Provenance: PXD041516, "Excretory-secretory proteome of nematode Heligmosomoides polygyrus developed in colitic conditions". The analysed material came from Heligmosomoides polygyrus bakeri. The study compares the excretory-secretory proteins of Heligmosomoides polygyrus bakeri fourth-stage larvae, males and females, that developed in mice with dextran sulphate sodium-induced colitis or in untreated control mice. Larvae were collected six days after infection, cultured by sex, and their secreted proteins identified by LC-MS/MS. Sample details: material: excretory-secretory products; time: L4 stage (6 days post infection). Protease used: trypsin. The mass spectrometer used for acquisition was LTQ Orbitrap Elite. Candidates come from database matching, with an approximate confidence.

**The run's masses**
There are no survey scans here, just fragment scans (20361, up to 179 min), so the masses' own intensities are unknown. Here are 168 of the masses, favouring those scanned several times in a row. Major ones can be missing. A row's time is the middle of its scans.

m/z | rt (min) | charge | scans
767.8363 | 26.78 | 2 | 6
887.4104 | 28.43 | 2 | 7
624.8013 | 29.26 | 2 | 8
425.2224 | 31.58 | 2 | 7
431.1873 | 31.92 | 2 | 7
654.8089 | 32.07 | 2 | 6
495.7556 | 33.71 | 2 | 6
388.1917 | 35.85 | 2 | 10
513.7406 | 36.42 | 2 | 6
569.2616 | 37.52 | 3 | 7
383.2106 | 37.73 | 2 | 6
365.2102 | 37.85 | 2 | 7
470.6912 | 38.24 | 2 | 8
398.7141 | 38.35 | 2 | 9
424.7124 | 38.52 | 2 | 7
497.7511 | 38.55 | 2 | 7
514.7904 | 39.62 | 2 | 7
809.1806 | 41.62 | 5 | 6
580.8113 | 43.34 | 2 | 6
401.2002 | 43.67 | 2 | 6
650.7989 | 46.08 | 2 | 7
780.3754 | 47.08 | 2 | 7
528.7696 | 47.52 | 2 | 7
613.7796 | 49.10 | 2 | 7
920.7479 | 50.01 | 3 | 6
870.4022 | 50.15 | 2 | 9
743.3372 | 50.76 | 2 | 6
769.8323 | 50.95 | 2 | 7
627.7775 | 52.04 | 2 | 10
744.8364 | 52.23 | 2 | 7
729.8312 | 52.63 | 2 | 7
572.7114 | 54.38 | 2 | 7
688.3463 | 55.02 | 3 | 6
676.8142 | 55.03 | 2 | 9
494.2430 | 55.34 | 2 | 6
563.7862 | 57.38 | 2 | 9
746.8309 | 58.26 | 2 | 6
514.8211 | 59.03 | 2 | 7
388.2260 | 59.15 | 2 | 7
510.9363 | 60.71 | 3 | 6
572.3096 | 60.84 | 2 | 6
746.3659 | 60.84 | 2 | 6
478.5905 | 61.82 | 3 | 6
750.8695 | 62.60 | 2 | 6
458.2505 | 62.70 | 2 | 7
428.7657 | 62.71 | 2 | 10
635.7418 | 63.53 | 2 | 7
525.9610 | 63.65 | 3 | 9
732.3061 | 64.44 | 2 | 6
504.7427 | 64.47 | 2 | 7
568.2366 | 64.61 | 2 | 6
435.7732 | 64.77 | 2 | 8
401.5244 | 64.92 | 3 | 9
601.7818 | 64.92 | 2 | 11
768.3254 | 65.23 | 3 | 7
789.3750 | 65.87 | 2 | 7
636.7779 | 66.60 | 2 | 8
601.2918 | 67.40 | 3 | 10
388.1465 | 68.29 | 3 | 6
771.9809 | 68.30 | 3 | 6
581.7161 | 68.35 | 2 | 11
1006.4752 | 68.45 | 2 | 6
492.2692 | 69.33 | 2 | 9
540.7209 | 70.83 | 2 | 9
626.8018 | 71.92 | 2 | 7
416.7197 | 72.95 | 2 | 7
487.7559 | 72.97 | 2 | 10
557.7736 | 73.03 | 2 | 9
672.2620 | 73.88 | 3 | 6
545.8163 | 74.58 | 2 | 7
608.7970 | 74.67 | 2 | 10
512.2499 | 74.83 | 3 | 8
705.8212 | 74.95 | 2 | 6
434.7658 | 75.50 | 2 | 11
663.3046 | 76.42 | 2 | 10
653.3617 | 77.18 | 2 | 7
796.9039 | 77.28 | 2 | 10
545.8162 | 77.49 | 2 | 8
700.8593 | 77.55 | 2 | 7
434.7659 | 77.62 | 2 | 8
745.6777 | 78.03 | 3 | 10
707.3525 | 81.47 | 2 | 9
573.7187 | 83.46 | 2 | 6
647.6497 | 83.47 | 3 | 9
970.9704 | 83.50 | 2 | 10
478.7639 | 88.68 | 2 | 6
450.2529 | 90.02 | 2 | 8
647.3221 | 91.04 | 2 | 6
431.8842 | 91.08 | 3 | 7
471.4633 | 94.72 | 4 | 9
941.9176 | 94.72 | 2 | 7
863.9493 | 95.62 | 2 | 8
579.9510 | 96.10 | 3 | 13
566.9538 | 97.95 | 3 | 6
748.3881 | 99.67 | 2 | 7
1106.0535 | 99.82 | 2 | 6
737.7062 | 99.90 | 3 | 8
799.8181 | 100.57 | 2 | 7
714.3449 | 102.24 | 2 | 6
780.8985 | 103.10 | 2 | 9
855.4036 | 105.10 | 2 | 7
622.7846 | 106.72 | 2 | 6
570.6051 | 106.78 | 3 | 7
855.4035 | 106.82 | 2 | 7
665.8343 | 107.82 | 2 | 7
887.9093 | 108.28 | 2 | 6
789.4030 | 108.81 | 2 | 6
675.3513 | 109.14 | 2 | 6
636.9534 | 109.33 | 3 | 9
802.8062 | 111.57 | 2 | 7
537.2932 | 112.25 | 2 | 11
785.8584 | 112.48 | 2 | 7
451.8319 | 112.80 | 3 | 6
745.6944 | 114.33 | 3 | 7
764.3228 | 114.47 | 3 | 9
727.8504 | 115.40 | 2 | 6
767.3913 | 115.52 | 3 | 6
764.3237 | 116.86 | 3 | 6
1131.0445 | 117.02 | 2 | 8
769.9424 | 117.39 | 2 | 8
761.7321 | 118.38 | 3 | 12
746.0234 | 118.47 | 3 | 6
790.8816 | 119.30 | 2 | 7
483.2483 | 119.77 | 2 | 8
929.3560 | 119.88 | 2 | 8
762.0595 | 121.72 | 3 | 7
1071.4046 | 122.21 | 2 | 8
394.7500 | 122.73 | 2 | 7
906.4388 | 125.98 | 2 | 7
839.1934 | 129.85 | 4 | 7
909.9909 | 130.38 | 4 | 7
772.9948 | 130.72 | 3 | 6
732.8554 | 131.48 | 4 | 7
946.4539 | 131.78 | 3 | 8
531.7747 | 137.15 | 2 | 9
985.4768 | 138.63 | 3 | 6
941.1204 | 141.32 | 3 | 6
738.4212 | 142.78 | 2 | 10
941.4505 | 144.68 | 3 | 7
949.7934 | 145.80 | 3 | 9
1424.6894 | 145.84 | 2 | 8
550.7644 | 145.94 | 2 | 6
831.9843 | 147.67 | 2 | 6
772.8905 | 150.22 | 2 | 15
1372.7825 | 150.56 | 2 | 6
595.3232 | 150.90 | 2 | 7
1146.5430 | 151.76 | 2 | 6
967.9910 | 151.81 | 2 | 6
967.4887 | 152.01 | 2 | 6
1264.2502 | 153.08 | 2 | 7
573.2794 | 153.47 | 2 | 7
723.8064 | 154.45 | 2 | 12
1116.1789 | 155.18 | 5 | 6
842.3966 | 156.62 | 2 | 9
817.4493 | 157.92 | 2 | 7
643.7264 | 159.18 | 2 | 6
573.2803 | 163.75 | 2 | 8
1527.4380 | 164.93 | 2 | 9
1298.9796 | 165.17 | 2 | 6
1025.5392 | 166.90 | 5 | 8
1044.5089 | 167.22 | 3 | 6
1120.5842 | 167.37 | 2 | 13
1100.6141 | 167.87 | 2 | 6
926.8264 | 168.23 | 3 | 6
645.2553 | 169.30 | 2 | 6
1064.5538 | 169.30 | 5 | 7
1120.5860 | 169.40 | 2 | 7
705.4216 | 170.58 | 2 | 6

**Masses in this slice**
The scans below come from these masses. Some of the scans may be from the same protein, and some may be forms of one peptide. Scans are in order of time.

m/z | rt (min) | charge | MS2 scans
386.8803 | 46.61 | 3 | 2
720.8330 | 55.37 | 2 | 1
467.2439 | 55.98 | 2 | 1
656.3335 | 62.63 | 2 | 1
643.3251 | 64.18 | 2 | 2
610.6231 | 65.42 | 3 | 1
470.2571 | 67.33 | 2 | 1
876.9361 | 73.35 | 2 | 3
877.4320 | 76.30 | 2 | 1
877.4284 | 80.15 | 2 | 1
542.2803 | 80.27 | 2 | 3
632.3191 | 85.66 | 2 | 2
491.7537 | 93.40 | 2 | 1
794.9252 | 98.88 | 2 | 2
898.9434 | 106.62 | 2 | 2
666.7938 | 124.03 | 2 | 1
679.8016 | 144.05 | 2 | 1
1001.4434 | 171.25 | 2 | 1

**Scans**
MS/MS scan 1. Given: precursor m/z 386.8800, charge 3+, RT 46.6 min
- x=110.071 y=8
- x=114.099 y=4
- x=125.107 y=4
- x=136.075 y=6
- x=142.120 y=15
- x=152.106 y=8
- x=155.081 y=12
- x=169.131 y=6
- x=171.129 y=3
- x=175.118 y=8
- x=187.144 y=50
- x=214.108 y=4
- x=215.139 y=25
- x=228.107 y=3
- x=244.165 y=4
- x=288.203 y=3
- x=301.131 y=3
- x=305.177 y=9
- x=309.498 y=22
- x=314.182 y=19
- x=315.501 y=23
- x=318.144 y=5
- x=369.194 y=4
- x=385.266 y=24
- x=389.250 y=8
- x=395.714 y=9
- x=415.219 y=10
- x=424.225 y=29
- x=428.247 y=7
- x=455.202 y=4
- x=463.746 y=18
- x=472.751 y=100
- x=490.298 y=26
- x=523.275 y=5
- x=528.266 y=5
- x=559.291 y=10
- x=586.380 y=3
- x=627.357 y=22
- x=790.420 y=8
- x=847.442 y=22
Interpreted peaks: 110.071 [immonium H]; 136.075 [immonium Y]; 155.081 [internal PG]; 175.118 [y1]; 187.144 [a2]; 215.139 [b2]; 288.203 [y2]; 301.131 [internal YH]; 305.177 [y5-18^2+]; 314.182 [y5^2+]; 315.501 [y8^3+]; 318.144 [internal PGY]; 389.250 [y3]; 395.714 [y6^2+]; 415.219 [y7-18^2+]; 424.225 [y7^2+]; 455.202 [internal PGYH]; 463.746 [y8-18^2+]; 472.751 [y8^2+]; 490.298 [y4]; 523.275 [y9^2+]; 627.357 [y5]; 790.420 [y6]; 847.442 [y7]
Top candidate: LTPGYHTTLR (99%)
Protein: Sushi domain-containing protein (HPBE_LOCUS1025, A0A183F4D2)

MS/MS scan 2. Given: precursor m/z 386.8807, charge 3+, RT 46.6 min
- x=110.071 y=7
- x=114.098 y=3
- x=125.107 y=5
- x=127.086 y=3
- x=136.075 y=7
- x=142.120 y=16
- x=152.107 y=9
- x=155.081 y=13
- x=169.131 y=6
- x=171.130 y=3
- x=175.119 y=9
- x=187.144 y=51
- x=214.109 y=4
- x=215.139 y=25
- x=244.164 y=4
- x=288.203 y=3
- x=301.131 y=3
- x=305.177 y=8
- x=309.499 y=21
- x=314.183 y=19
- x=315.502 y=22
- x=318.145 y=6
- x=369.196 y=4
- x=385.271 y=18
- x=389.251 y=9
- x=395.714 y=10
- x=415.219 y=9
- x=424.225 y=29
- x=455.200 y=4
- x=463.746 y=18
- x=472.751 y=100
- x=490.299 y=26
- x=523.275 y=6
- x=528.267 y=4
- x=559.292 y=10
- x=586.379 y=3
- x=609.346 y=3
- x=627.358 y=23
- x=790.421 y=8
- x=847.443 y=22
Same precursor as scan 1 and at about the same time. The peaks in common include scan 1's y5^2+, y6, y6^2+, y7, y7^2+, y8^2+, y8^3+ and y9^2+.
Interpreted peaks: 110.071 [immonium H]; 127.086 [internal PG-28]; 136.075 [immonium Y]; 155.081 [internal PG]; 175.119 [y1]; 187.144 [a2]; 215.139 [b2]; 288.203 [y2]; 301.131 [internal YH]; 305.177 [y5-18^2+]; 314.183 [y5^2+]; 315.502 [y8^3+]; 318.145 [internal PGY]; 389.251 [y3]; 395.714 [y6^2+]; 415.219 [y7-18^2+]; 424.225 [y7^2+]; 455.200 [internal PGYH]; 463.746 [y8-18^2+]; 472.751 [y8^2+]; 490.299 [y4]; 523.275 [y9^2+]; 609.346 [y5-18]; 627.358 [y5]; 790.421 [y6]; 847.443 [y7]
Top candidate: LTPGYHTTLR (99%)
Protein: Sushi domain-containing protein (HPBE_LOCUS1025, A0A183F4D2)

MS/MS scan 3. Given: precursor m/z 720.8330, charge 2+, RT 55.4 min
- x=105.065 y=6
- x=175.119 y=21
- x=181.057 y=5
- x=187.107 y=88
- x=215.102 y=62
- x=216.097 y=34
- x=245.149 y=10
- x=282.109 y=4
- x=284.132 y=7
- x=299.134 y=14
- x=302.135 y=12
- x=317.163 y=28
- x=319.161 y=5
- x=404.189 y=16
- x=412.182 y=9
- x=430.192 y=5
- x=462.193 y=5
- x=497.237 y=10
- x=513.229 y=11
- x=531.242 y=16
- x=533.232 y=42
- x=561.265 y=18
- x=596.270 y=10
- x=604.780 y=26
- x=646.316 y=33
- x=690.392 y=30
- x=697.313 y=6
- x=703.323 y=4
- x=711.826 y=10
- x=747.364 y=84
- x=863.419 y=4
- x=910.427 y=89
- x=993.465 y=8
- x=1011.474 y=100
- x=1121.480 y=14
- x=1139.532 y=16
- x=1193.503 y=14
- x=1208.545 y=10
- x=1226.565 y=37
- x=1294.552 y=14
Interpreted peaks: 175.119 [y1]; 187.107 [a2]; 215.102 [b2]; 216.097 [internal SQ]; 302.135 [b3]; 404.189 [y3]; 412.182 [b4-18]; 430.192 [b4]; 497.237 [y8-18^2+]; 513.229 [b5-18]; 531.242 [b5]; 533.232 [y4]; 561.265 [y9-18^2+]; 604.780 [y10-18^2+]; 646.316 [y5]; 711.826 [precursor-18^2+]; 747.364 [y6]; 910.427 [y7]; 993.465 [y8-18]; 1011.474 [y8]; 1139.532 [y9]; 1208.545 [y10-18]; 1226.565 [y10]
Top candidate: DVSQTYTIENDR (99%)
Protein: FABP domain-containing protein (HPBE_LOCUS17755, A0A183G7I2)

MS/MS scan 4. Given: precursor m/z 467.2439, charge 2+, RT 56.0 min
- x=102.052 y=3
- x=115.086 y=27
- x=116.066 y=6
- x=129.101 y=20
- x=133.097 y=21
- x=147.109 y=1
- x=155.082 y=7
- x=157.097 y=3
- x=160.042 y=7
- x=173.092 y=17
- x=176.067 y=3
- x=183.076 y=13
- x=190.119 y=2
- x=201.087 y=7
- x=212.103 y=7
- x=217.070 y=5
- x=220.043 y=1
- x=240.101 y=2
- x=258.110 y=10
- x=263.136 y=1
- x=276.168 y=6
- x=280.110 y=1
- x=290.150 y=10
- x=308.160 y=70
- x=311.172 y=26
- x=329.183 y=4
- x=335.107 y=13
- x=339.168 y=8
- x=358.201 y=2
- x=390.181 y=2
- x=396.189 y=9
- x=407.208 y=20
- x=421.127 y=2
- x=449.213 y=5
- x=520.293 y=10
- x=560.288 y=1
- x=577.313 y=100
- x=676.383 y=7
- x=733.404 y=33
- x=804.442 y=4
Interpreted peaks: 129.101 [internal GV-28]; 157.097 [internal GV]; 173.092 [a2]; 183.076 [b2-18]; 201.087 [b2]; 240.101 [b3-18]; 258.110 [b3]; 276.168 [y2]; 339.168 [b4-18]; 358.201 [y7-18^2+]; 390.181 [y3-17]; 396.189 [b5-18]; 407.208 [y3]; 520.293 [y4]; 560.288 [y5-17]; 577.313 [y5]; 676.383 [y6]; 733.404 [y7]; 804.442 [y8]
Top candidate: EAGVGLMTR (99%)
Protein: FABP domain-containing protein (HPBE_LOCUS17755, A0A183G7I2)

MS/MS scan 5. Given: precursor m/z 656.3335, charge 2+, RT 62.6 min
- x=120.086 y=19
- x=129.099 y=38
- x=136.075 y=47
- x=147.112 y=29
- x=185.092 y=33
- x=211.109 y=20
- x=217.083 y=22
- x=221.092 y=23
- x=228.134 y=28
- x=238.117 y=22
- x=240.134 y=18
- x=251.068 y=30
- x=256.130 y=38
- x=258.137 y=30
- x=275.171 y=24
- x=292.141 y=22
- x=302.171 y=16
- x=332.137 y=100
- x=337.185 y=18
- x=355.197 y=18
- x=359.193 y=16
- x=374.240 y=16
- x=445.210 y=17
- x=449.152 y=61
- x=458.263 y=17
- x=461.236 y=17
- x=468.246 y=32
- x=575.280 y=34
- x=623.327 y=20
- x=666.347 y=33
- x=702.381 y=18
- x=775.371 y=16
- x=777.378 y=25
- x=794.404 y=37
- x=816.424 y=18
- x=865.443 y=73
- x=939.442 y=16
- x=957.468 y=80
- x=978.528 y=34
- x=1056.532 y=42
Interpreted peaks: 136.075 [immonium Y]; 147.112 [y1]; 228.134 [a2]; 238.117 [b2-18]; 256.130 [b2]; 275.171 [y2]; 337.185 [b3-18]; 355.197 [b3]; 374.240 [y3]; 666.347 [y5]; 775.371 [b6]; 777.378 [y6-17]; 794.404 [y6]; 957.468 [y7]; 1056.532 [y8]
Top candidate: [+26.0157]-QTVYQEYVQK (85%)
Protein: Aspartyl protease inhibitor (HPBE_LOCUS8003, A0A183FL91)

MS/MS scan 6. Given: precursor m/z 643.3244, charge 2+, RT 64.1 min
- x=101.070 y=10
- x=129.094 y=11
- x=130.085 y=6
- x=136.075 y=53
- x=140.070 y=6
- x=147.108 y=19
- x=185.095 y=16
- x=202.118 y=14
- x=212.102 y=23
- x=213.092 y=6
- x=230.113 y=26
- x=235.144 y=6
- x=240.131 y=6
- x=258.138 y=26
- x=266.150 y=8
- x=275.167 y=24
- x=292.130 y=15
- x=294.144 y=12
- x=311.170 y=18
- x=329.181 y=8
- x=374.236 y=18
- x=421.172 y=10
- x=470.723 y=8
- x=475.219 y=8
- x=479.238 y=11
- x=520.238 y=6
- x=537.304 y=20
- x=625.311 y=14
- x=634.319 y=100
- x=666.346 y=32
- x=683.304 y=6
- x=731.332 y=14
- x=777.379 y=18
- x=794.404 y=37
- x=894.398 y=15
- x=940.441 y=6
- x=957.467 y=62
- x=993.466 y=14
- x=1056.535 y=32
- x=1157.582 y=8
Relative to scan 5, the neutral mass is about 26.02 Da lighter. The peaks in common include that scan's y2, y3, y5, y6, y7 and y8. Moved by the same mass: scan 5's b2 to 230.113, b3 to 329.181.
Interpreted peaks: 101.070 [a1]; 130.085 [y1-17]; 136.075 [immonium Y]; 202.118 [a2]; 212.102 [b2-18]; 230.113 [b2]; 275.167 [y2]; 292.130 [internal YQ]; 311.170 [b3-18]; 329.181 [b3]; 374.236 [y3]; 421.172 [internal YQE]; 470.723 [y7-17^2+]; 475.219 [b4-17]; 479.238 [y7^2+]; 520.238 [internal VYQE]; 537.304 [y4]; 634.319 [precursor-18^2+]; 666.346 [y5]; 731.332 [b6-18]; 777.379 [y6-17]; 794.404 [y6]; 894.398 [b7-18]; 940.441 [y7-17]; 957.467 [y7]; 993.466 [b8-18]; 1056.535 [y8]; 1157.582 [y9]
Top candidate: QTVYQEYVQK (99%)
Protein: Aspartyl protease inhibitor (HPBE_LOCUS8003, A0A183FL91)

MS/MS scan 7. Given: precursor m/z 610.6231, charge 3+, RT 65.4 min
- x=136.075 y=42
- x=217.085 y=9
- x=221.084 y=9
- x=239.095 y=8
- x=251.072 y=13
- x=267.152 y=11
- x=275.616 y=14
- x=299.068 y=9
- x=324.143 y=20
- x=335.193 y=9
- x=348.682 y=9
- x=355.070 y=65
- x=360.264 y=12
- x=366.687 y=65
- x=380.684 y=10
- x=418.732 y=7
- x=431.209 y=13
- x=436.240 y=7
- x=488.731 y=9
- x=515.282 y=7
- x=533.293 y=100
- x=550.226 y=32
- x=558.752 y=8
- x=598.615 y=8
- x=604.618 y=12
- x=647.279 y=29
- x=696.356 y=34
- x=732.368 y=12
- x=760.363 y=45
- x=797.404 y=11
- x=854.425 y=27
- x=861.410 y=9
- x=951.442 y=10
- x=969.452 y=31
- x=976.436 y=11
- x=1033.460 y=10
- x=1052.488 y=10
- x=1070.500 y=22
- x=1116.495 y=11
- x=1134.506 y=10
Interpreted peaks: 136.075 [immonium Y]; 267.152 [y5^2+]; 275.616 [b4^2+]; 324.143 [b5^2+]; 335.193 [y3]; 348.682 [y6^2+]; 380.684 [b6^2+]; 431.209 [b7^2+]; 436.240 [y4]; 515.282 [y5-18]; 533.293 [y5]; 550.226 [b4]; 558.752 [b10-18^2+]; 604.618 [precursor-18^3+]; 647.279 [b5]; 696.356 [y6]; 732.368 [a6]; 760.363 [b6]; 797.404 [y7]; 854.425 [y8]; 861.410 [b7]; 951.442 [y9-18]; 969.452 [y9]; 976.436 [b8]; 1033.460 [b9]; 1052.488 [y10-18]; 1070.500 [y10]; 1116.495 [b10-18]; 1134.506 [b10]
Top candidate: YDRDPLTDGTYPTSTK (99%)
Protein: Sushi domain-containing protein (HPBE_LOCUS1025, A0A183F4D2)

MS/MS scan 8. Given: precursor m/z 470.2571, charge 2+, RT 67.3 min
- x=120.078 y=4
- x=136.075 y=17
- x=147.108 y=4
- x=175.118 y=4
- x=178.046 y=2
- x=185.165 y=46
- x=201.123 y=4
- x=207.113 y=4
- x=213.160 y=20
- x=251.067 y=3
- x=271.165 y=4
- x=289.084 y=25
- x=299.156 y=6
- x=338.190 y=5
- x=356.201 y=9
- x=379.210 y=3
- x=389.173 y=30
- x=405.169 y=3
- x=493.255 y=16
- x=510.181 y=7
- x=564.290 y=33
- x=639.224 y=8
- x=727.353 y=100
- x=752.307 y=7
Interpreted peaks: 120.078 [immonium F]; 136.075 [immonium Y]; 175.118 [y1]; 185.165 [a2]; 213.160 [b2]; 379.210 [y3]; 493.255 [y4]; 564.290 [y5]; 727.353 [y6]
Top candidate: VLYANGFR (99%)
Protein: Aspartyl protease inhibitor (HPBE_LOCUS8003, A0A183FL91)

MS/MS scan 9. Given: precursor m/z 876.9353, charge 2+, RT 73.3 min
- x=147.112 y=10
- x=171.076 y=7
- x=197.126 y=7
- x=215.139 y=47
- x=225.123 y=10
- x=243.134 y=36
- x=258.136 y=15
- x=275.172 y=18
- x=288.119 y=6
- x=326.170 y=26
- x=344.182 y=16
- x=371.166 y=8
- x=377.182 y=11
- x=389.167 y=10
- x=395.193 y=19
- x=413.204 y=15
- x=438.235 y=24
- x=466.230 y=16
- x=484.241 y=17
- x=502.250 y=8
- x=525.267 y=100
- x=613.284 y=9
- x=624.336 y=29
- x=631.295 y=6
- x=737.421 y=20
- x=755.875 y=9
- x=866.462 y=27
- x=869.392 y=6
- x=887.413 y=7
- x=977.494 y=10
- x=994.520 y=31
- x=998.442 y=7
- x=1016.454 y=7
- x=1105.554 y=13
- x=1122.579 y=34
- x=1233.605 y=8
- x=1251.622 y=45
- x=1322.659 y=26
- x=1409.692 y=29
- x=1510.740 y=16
Interpreted peaks: 147.112 [y1]; 215.139 [a2]; 225.123 [b2-18]; 243.134 [b2]; 275.172 [y2]; 288.119 [internal SAE]; 326.170 [b3-18]; 344.182 [b3]; 389.167 [internal TSAE]; 413.204 [b4-18]; 438.235 [y3]; 484.241 [b5-18]; 502.250 [b5]; 525.267 [y4]; 613.284 [b6-18]; 624.336 [y5]; 631.295 [b6]; 737.421 [y6]; 755.875 [y13^2+]; 866.462 [y7]; 869.392 [b8-18]; 887.413 [b8]; 977.494 [y8-17]; 994.520 [y8]; 998.442 [b9-18]; 1016.454 [b9]; 1105.554 [y9-17]; 1122.579 [y9]; 1233.605 [y10-18]; 1251.622 [y10]; 1322.659 [y11]; 1409.692 [y12]; 1510.740 [y13]
Top candidate: ELTSAEQQELVSYQK (99%)
Protein: Aspartyl protease inhibitor (HPBE_LOCUS8003, A0A183FL91)

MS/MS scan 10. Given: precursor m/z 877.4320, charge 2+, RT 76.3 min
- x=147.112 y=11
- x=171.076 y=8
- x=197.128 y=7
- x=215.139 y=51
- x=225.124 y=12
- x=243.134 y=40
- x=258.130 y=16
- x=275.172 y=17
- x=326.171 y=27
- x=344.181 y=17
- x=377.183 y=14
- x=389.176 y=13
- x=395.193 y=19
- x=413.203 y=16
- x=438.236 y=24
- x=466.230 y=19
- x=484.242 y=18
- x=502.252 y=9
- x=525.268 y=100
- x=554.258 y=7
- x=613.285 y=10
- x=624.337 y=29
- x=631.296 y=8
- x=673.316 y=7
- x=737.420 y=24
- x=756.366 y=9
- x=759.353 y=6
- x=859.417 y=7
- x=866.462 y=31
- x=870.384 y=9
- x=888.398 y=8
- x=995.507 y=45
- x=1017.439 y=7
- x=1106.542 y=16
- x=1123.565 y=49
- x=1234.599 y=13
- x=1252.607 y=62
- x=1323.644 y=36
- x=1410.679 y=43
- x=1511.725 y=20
Against scan 9, the neutral mass is about 0.99 Da heavier. Shared peaks include that scan's b6, y1, y2, y3, y4, y5, y6 and y7. Shifted by that mass: that scan's b8 to 888.398, b9 to 1017.439, y8 to 995.507, y9 to 1123.565, y10 to 1252.607.
Interpreted peaks: 147.112 [y1]; 215.139 [a2]; 225.124 [b2-18]; 243.134 [b2]; 275.172 [y2]; 326.171 [b3-18]; 344.181 [b3]; 413.203 [b4-18]; 438.236 [y3]; 484.242 [b5-18]; 502.252 [b5]; 525.268 [y4]; 613.285 [b6-18]; 624.337 [y5]; 631.296 [b6]; 737.420 [y6]; 756.366 [y13^2+]; 759.353 [b7]; 866.462 [y7]; 870.384 [b8-18]; 888.398 [b8]; 995.507 [y8]; 1017.439 [b9]; 1106.542 [y9-17]; 1123.565 [y9]; 1234.599 [y10-18]; 1252.607 [y10]; 1323.644 [y11]; 1410.679 [y12]; 1511.725 [y13]
Top candidate: ELTSAEQQ[+0.9840]ELVSYQK (99%)
Protein: Aspartyl protease inhibitor (HPBE_LOCUS8003, A0A183FL91)

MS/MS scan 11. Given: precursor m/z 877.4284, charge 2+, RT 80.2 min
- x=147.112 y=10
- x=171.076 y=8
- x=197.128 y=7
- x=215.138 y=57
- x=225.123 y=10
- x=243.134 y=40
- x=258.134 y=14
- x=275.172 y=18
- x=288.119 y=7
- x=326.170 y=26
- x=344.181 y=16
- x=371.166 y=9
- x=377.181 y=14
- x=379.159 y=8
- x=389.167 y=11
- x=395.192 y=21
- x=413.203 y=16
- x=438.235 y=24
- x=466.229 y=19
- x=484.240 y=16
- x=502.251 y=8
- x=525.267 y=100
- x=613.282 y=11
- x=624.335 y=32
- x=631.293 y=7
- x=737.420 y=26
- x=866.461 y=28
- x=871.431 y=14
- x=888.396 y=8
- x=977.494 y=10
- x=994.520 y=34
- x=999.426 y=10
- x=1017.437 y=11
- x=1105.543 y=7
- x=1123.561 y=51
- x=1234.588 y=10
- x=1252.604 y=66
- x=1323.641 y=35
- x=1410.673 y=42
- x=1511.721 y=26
The same precursor as scan 10, but 4 min later. A modification may sit on another residue here, which would move the fragments between the two sites. Recurring here: that scan's y5, y6, y7, y9, y10, y11, y12 and y13.
Interpreted peaks: 147.112 [y1]; 215.138 [a2]; 225.123 [b2-18]; 243.134 [b2]; 275.172 [y2]; 288.119 [internal SAE]; 326.170 [b3-18]; 344.181 [b3]; 379.159 [internal SYQ]; 389.167 [internal TSAE]; 413.203 [b4-18]; 438.235 [y3]; 484.240 [b5-18]; 502.251 [b5]; 525.267 [y4]; 613.282 [b6-18]; 624.335 [y5]; 631.293 [b6]; 737.420 [y6]; 866.461 [y7]; 888.396 [b8]; 977.494 [y8-17]; 994.520 [y8]; 999.426 [b9-18]; 1017.437 [b9]; 1105.543 [y9-18]; 1123.561 [y9]; 1234.588 [y10-18]; 1252.604 [y10]; 1323.641 [y11]; 1410.673 [y12]; 1511.721 [y13]
Top candidate: ELTSAEQ[+0.9840]QELVSYQK (99%)
Protein: Aspartyl protease inhibitor (HPBE_LOCUS8003, A0A183FL91)

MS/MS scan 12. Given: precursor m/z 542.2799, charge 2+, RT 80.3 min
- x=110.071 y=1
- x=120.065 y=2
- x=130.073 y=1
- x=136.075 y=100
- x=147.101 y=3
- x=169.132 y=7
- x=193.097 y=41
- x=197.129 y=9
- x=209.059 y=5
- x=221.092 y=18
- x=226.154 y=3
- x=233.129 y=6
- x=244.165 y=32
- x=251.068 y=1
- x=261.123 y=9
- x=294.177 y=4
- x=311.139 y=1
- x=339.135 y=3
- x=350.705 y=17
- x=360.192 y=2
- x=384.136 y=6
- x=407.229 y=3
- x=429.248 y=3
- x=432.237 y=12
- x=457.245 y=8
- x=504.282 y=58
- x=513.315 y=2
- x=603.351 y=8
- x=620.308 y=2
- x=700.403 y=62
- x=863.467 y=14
Interpreted peaks: 136.075 [immonium Y]; 169.132 [internal PV-28]; 193.097 [a2]; 197.129 [internal PV]; 221.092 [b2]; 226.154 [y2-18]; 233.129 [internal YP-28]; 244.165 [y2]; 261.123 [internal YP]; 350.705 [y6^2+]; 360.192 [internal YPV]; 407.229 [y3]; 432.237 [y7^2+]; 457.245 [internal YPVP]; 504.282 [y4]; 603.351 [y5]; 700.403 [y6]; 863.467 [y7]
Top candidate: GYYPVPYPK (99%)
Protein: Sushi domain-containing protein (HPBE_LOCUS1025, A0A183F4D2)

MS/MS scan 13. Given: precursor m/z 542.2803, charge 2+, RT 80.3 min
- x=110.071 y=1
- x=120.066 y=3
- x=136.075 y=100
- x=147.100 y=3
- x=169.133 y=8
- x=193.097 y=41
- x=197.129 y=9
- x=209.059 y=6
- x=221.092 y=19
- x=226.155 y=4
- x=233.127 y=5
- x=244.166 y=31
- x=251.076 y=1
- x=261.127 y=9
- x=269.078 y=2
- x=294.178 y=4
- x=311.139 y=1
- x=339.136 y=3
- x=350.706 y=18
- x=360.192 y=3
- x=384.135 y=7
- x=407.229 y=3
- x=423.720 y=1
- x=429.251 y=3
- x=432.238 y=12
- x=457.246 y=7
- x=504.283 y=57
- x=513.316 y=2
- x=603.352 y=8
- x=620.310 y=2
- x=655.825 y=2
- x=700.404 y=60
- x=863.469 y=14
Same precursor as scan 12 and at about the same time. The peaks in common include scan 12's y2, y3, y4, y5, y6, y6^2+, y7 and y7^2+.
Interpreted peaks: 136.075 [immonium Y]; 169.133 [internal PV-28]; 193.097 [a2]; 197.129 [internal PV]; 221.092 [b2]; 226.155 [y2-18]; 244.166 [y2]; 350.706 [y6^2+]; 360.192 [internal YPV]; 407.229 [y3]; 423.720 [y7-17^2+]; 432.238 [y7^2+]; 457.246 [internal YPVP]; 504.283 [y4]; 603.352 [y5]; 700.404 [y6]; 863.469 [y7]
Top candidate: GYYPVPYPK (99%)
Protein: Sushi domain-containing protein (HPBE_LOCUS1025, A0A183F4D2)

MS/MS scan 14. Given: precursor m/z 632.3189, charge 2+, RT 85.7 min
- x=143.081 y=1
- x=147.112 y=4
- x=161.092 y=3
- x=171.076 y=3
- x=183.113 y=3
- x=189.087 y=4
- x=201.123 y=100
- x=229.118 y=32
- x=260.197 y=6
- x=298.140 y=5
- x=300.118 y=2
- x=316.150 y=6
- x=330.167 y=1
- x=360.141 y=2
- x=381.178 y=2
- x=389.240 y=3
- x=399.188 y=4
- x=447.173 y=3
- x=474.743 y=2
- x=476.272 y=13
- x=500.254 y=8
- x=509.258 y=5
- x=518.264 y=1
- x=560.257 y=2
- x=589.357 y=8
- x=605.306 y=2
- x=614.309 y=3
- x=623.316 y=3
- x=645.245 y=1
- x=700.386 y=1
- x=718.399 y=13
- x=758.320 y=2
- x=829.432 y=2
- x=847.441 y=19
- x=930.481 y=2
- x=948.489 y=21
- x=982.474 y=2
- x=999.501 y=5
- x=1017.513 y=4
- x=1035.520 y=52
Interpreted peaks: 147.112 [y1]; 161.092 [internal ST-28]; 171.076 [internal ST-18]; 189.087 [internal ST]; 201.123 [a2]; 229.118 [b2]; 260.197 [y2]; 298.140 [b3-18]; 316.150 [b3]; 330.167 [internal EIS]; 360.141 [internal TEE]; 389.240 [y3]; 399.188 [b4-18]; 447.173 [internal STEE]; 474.743 [y8^2+]; 476.272 [y4]; 509.258 [y9-18^2+]; 518.264 [y9^2+]; 589.357 [y5]; 623.316 [precursor-18^2+]; 700.386 [y6-18]; 718.399 [y6]; 829.432 [y7-18]; 847.441 [y7]; 930.481 [y8-18]; 948.489 [y8]; 1017.513 [y9-18]; 1035.520 [y9]
Top candidate: DLSTEEISELK (99%)
Protein: Aspartyl protease inhibitor (HPBE_LOCUS8003, A0A183FL91)

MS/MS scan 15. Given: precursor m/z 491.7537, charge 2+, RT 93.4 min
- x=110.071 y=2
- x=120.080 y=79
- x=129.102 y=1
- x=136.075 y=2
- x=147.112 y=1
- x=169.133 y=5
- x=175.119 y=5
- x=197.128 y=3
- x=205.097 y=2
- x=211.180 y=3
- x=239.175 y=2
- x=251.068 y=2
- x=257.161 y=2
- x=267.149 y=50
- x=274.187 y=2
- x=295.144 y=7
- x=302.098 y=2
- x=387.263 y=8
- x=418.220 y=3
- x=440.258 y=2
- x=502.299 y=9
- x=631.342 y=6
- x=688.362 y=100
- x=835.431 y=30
Interpreted peaks: nothing assigned
Top candidate: unidentified

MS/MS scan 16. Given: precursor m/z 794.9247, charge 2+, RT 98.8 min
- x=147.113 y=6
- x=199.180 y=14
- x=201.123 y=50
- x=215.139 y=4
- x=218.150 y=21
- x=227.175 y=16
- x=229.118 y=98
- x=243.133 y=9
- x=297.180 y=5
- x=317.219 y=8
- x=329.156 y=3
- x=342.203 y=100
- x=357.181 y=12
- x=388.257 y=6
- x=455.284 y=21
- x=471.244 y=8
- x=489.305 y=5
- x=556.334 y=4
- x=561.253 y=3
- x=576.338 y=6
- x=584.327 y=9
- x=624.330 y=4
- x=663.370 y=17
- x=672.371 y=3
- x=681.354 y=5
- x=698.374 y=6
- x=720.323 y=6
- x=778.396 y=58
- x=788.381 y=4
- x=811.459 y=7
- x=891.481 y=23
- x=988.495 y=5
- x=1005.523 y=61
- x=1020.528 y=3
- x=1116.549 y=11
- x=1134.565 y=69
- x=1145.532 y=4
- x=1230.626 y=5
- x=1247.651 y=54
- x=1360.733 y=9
Interpreted peaks: 147.113 [y1]; 199.180 [internal II-28]; 201.123 [a2]; 215.139 [internal LE-28]; 218.150 [y2]; 227.175 [internal II]; 229.118 [b2]; 243.133 [internal LE]; 317.219 [y3]; 342.203 [b3]; 388.257 [y4]; 455.284 [b4]; 489.305 [y5]; 556.334 [a5]; 576.338 [y6]; 584.327 [b5]; 624.330 [y12^2+]; 663.370 [y7]; 681.354 [b6-17]; 698.374 [b6]; 778.396 [y8]; 811.459 [b7]; 891.481 [y9]; 988.495 [y10-17]; 1005.523 [y10]; 1116.549 [y11-18]; 1134.565 [y11]; 1230.626 [y12-17]; 1247.651 [y12]; 1360.733 [y13]
Top candidate: DIILENIDSSTAVAK (99%)
Protein: Ground-like domain-containing protein (HPBE_LOCUS17655, A0A183G7B0)

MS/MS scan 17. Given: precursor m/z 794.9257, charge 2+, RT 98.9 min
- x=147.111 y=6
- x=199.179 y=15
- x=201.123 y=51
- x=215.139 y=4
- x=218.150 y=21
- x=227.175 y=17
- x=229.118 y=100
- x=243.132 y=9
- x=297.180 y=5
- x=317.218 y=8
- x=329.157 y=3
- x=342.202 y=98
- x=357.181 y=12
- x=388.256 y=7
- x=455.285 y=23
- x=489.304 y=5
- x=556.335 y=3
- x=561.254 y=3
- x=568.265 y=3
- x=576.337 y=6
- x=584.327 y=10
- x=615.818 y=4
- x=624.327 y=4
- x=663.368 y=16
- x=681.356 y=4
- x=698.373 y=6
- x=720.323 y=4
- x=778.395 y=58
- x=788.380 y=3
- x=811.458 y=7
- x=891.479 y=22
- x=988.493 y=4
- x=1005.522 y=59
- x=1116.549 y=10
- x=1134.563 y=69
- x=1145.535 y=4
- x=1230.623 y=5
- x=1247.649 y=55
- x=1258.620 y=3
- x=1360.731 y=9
The same precursor as scan 16 and at about the same time. The peaks in common include scan 16's y7, y8, y9, y10, y11, y12, y12^2+ and y13.
Interpreted peaks: 147.111 [y1]; 199.179 [internal II-28]; 201.123 [a2]; 215.139 [internal LE-28]; 218.150 [y2]; 227.175 [internal II]; 229.118 [b2]; 243.132 [internal LE]; 317.218 [y3]; 342.202 [b3]; 388.256 [y4]; 455.285 [b4]; 489.304 [y5]; 556.335 [a5]; 576.337 [y6]; 584.327 [b5]; 615.818 [y12-17^2+]; 624.327 [y12^2+]; 663.368 [y7]; 698.373 [b6]; 778.395 [y8]; 811.458 [b7]; 891.479 [y9]; 988.493 [y10-17]; 1005.522 [y10]; 1116.549 [y11-18]; 1134.563 [y11]; 1230.623 [y12-17]; 1247.649 [y12]; 1360.731 [y13]
Top candidate: DIILENIDSSTAVAK (99%)
Protein: Ground-like domain-containing protein (HPBE_LOCUS17655, A0A183G7B0)

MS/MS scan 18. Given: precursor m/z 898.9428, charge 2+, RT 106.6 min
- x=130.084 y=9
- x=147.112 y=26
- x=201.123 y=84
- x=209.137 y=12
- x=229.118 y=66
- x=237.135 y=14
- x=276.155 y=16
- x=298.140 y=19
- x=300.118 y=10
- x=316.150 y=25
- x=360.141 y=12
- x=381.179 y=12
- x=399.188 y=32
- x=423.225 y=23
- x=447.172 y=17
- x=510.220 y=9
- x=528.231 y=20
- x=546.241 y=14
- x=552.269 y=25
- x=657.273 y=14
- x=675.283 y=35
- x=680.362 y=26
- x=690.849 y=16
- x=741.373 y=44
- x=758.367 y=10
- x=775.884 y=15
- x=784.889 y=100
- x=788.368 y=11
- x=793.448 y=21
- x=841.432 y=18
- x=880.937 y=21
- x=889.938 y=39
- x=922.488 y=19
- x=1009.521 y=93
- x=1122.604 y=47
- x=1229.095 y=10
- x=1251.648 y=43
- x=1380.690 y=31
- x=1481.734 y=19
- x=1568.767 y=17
Against scan 14, the neutral mass is about 533.25 Da heavier. Recurring here: scan 14's b2, b3 and y1. Shifted by that mass: that scan's y2 to 793.448 (y6 here), y3 to 922.488 (y7 here), y4 to 1009.521 (y8 here), y5 to 1122.604 (y9 here), y6 to 1251.648 (y10 here).
Interpreted peaks: 130.084 [y1-17]; 147.112 [y1]; 201.123 [a2]; 229.118 [b2]; 276.155 [y2]; 298.140 [b3-18]; 316.150 [b3]; 360.141 [internal TEE]; 399.188 [b4-18]; 423.225 [y3]; 447.172 [internal STEE]; 528.231 [b5-18]; 546.241 [b5]; 552.269 [y4]; 657.273 [b6-18]; 675.283 [b6]; 680.362 [y5]; 690.849 [y11^2+]; 741.373 [y12^2+]; 775.884 [y13-18^2+]; 784.889 [y13^2+]; 788.368 [b7]; 793.448 [y6]; 841.432 [y14^2+]; 889.938 [precursor-18^2+]; 922.488 [y7]; 1009.521 [y8]; 1122.604 [y9]; 1251.648 [y10]; 1380.690 [y11]; 1481.734 [y12]; 1568.767 [y13]
Top candidate: DLSTEEISELKEFEK (99%)
Protein: Aspartyl protease inhibitor (HPBE_LOCUS8003, A0A183FL91)

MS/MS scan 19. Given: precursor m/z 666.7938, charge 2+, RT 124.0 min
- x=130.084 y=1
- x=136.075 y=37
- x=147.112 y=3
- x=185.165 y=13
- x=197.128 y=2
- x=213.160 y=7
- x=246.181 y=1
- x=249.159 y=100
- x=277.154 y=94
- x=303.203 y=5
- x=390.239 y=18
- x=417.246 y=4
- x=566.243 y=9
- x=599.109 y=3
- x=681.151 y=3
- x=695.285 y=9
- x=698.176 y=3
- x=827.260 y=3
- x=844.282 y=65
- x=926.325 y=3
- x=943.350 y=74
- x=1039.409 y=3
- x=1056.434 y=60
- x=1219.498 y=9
Interpreted peaks: 136.075 [immonium Y]; 147.112 [y1]; 185.165 [internal IV-28]; 213.160 [internal IV]; 246.181 [y2]; 249.159 [a2]; 277.154 [b2]; 303.203 [y3]; 390.239 [b3]; 417.246 [y4]; 566.243 [y5]; 695.285 [y6]; 827.260 [y7-17]; 844.282 [y7]; 926.325 [y8-17]; 943.350 [y8]; 1039.409 [y9-17]; 1056.434 [y9]; 1219.498 [y10]
Top candidate: LYIVC[+45.9877]EC[+45.9877]NGVK (99%)
Protein: FABP domain-containing protein (HPBE_LOCUS17755, A0A183G7I2)

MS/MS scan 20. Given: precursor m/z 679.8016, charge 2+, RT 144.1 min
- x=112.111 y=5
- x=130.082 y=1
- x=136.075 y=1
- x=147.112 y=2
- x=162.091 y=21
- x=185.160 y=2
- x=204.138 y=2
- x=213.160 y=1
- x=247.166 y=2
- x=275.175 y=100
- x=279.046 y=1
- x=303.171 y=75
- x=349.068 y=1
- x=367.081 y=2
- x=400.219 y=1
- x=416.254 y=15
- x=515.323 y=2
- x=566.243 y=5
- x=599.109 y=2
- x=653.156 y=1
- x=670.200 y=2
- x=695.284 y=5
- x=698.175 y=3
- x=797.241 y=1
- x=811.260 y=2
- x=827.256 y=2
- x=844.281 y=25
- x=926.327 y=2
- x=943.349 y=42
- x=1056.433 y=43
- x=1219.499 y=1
Relative to scan 19, the neutral mass is about 26.02 Da heavier. Shared peaks include that scan's y1, y5, y6, y7, y8, y9 and y10. Moved by the same mass: scan 19's b2 to 303.171, b3 to 416.254.
Interpreted peaks: 112.111 [a1]; 136.075 [immonium Y]; 147.112 [y1]; 213.160 [internal IV]; 275.175 [a2]; 279.046 [internal C[+45.9877]E]; 303.171 [b2]; 400.219 [y4-17]; 416.254 [b3]; 515.323 [b4]; 566.243 [y5]; 695.284 [y6]; 827.256 [y7-17]; 844.281 [y7]; 926.327 [y8-17]; 943.349 [y8]; 1056.433 [y9]; 1219.499 [y10]
Top candidate: [+26.0157]-LYIVC[+45.9877]EC[+45.9877]NGVK (85%)
Protein: FABP domain-containing protein (HPBE_LOCUS17755, A0A183G7I2)

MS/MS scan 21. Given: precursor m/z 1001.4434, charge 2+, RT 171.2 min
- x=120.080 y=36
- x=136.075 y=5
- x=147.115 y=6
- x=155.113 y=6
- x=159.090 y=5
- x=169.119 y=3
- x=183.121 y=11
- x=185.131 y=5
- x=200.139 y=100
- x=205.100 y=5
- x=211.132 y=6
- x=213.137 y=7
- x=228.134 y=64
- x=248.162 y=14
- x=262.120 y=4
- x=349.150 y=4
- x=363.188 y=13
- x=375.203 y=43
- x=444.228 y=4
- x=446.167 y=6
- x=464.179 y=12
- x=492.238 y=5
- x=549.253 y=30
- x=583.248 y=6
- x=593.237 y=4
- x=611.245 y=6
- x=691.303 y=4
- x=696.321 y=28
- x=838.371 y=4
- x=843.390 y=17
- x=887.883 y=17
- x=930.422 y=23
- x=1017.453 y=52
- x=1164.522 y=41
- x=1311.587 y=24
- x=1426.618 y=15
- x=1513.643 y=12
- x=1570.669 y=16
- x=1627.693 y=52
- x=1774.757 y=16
Interpreted peaks: 120.080 [immonium F]; 147.115 [y1]; 200.139 [a2]; 228.134 [b2]; 248.162 [y2]; 262.120 [internal FGG]; 349.150 [internal FGGS]; 363.188 [y3]; 375.203 [b3]; 549.253 [y5]; 691.303 [b7]; 696.321 [y6]; 838.371 [b8]; 843.390 [y7]; 887.883 [y16^2+]; 930.422 [y8]; 1017.453 [y9]; 1164.522 [y10]; 1311.587 [y11]; 1426.618 [y12]; 1513.643 [y13]; 1570.669 [y14]; 1627.693 [y15]; 1774.757 [y16]
Top candidate: NLFGGSDFFSSFFGEDTK (99%)
Protein: Aspartyl protease inhibitor (HPBE_LOCUS8003, A0A183FL91)

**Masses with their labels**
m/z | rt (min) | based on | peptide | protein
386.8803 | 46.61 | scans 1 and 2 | LTPGYHTTLR | Sushi domain-containing protein (A0A183F4D2)
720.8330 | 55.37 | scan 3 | DVSQTYTIENDR | FABP domain-containing protein (A0A183G7I2)
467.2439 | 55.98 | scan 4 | EAGVGLMTR | FABP domain-containing protein (A0A183G7I2)
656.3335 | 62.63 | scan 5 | [+26.0157]-QTVYQEYVQK | Aspartyl protease inhibitor (A0A183FL91)
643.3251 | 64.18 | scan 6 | QTVYQEYVQK | Aspartyl protease inhibitor (A0A183FL91)
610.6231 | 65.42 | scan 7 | YDRDPLTDGTYPTSTK | Sushi domain-containing protein (A0A183F4D2)
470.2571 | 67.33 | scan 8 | VLYANGFR | Aspartyl protease inhibitor (A0A183FL91)
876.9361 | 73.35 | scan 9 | ELTSAEQQELVSYQK | Aspartyl protease inhibitor (A0A183FL91)
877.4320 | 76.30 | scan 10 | ELTSAEQQ[+0.9840]ELVSYQK | Aspartyl protease inhibitor (A0A183FL91)
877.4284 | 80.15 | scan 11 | ELTSAEQ[+0.9840]QELVSYQK | Aspartyl protease inhibitor (A0A183FL91)
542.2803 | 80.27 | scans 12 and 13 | GYYPVPYPK | Sushi domain-containing protein (A0A183F4D2)
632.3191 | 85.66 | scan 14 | DLSTEEISELK | Aspartyl protease inhibitor (A0A183FL91)
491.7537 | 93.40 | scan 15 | unassigned | -
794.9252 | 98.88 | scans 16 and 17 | DIILENIDSSTAVAK | Ground-like domain-containing protein (A0A183G7B0)
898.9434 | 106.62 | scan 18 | DLSTEEISELKEFEK | Aspartyl protease inhibitor (A0A183FL91)
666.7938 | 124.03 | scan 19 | LYIVC[+45.9877]EC[+45.9877]NGVK | FABP domain-containing protein (A0A183G7I2)
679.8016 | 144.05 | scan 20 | [+26.0157]-LYIVC[+45.9877]EC[+45.9877]NGVK | FABP domain-containing protein (A0A183G7I2)
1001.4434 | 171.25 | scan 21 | NLFGGSDFFSSFFGEDTK | Aspartyl protease inhibitor (A0A183FL91)

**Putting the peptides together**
- Scans 1, 2, 7, 12 and 13: 3 peptides of Sushi domain-containing protein (HPBE_LOCUS1025, A0A183F4D2). These scans cover residues 23-48 and 100-108 of its 162 residues.
- Scans 3, 4, 19 and 20: 3 peptides of FABP domain-containing protein (HPBE_LOCUS17755, A0A183G7I2). These scans cover residues 25-33, 82-93 and 118-128 of its 138 residues.
- Scans 5, 6, 8, 9, 10, 11, 14, 18 and 21: 6 peptides of Aspartyl protease inhibitor (HPBE_LOCUS8003, A0A183FL91). These scans cover residues 45-52, 55-69, 147-161, 163-172 and 180-197 of its 225 residues.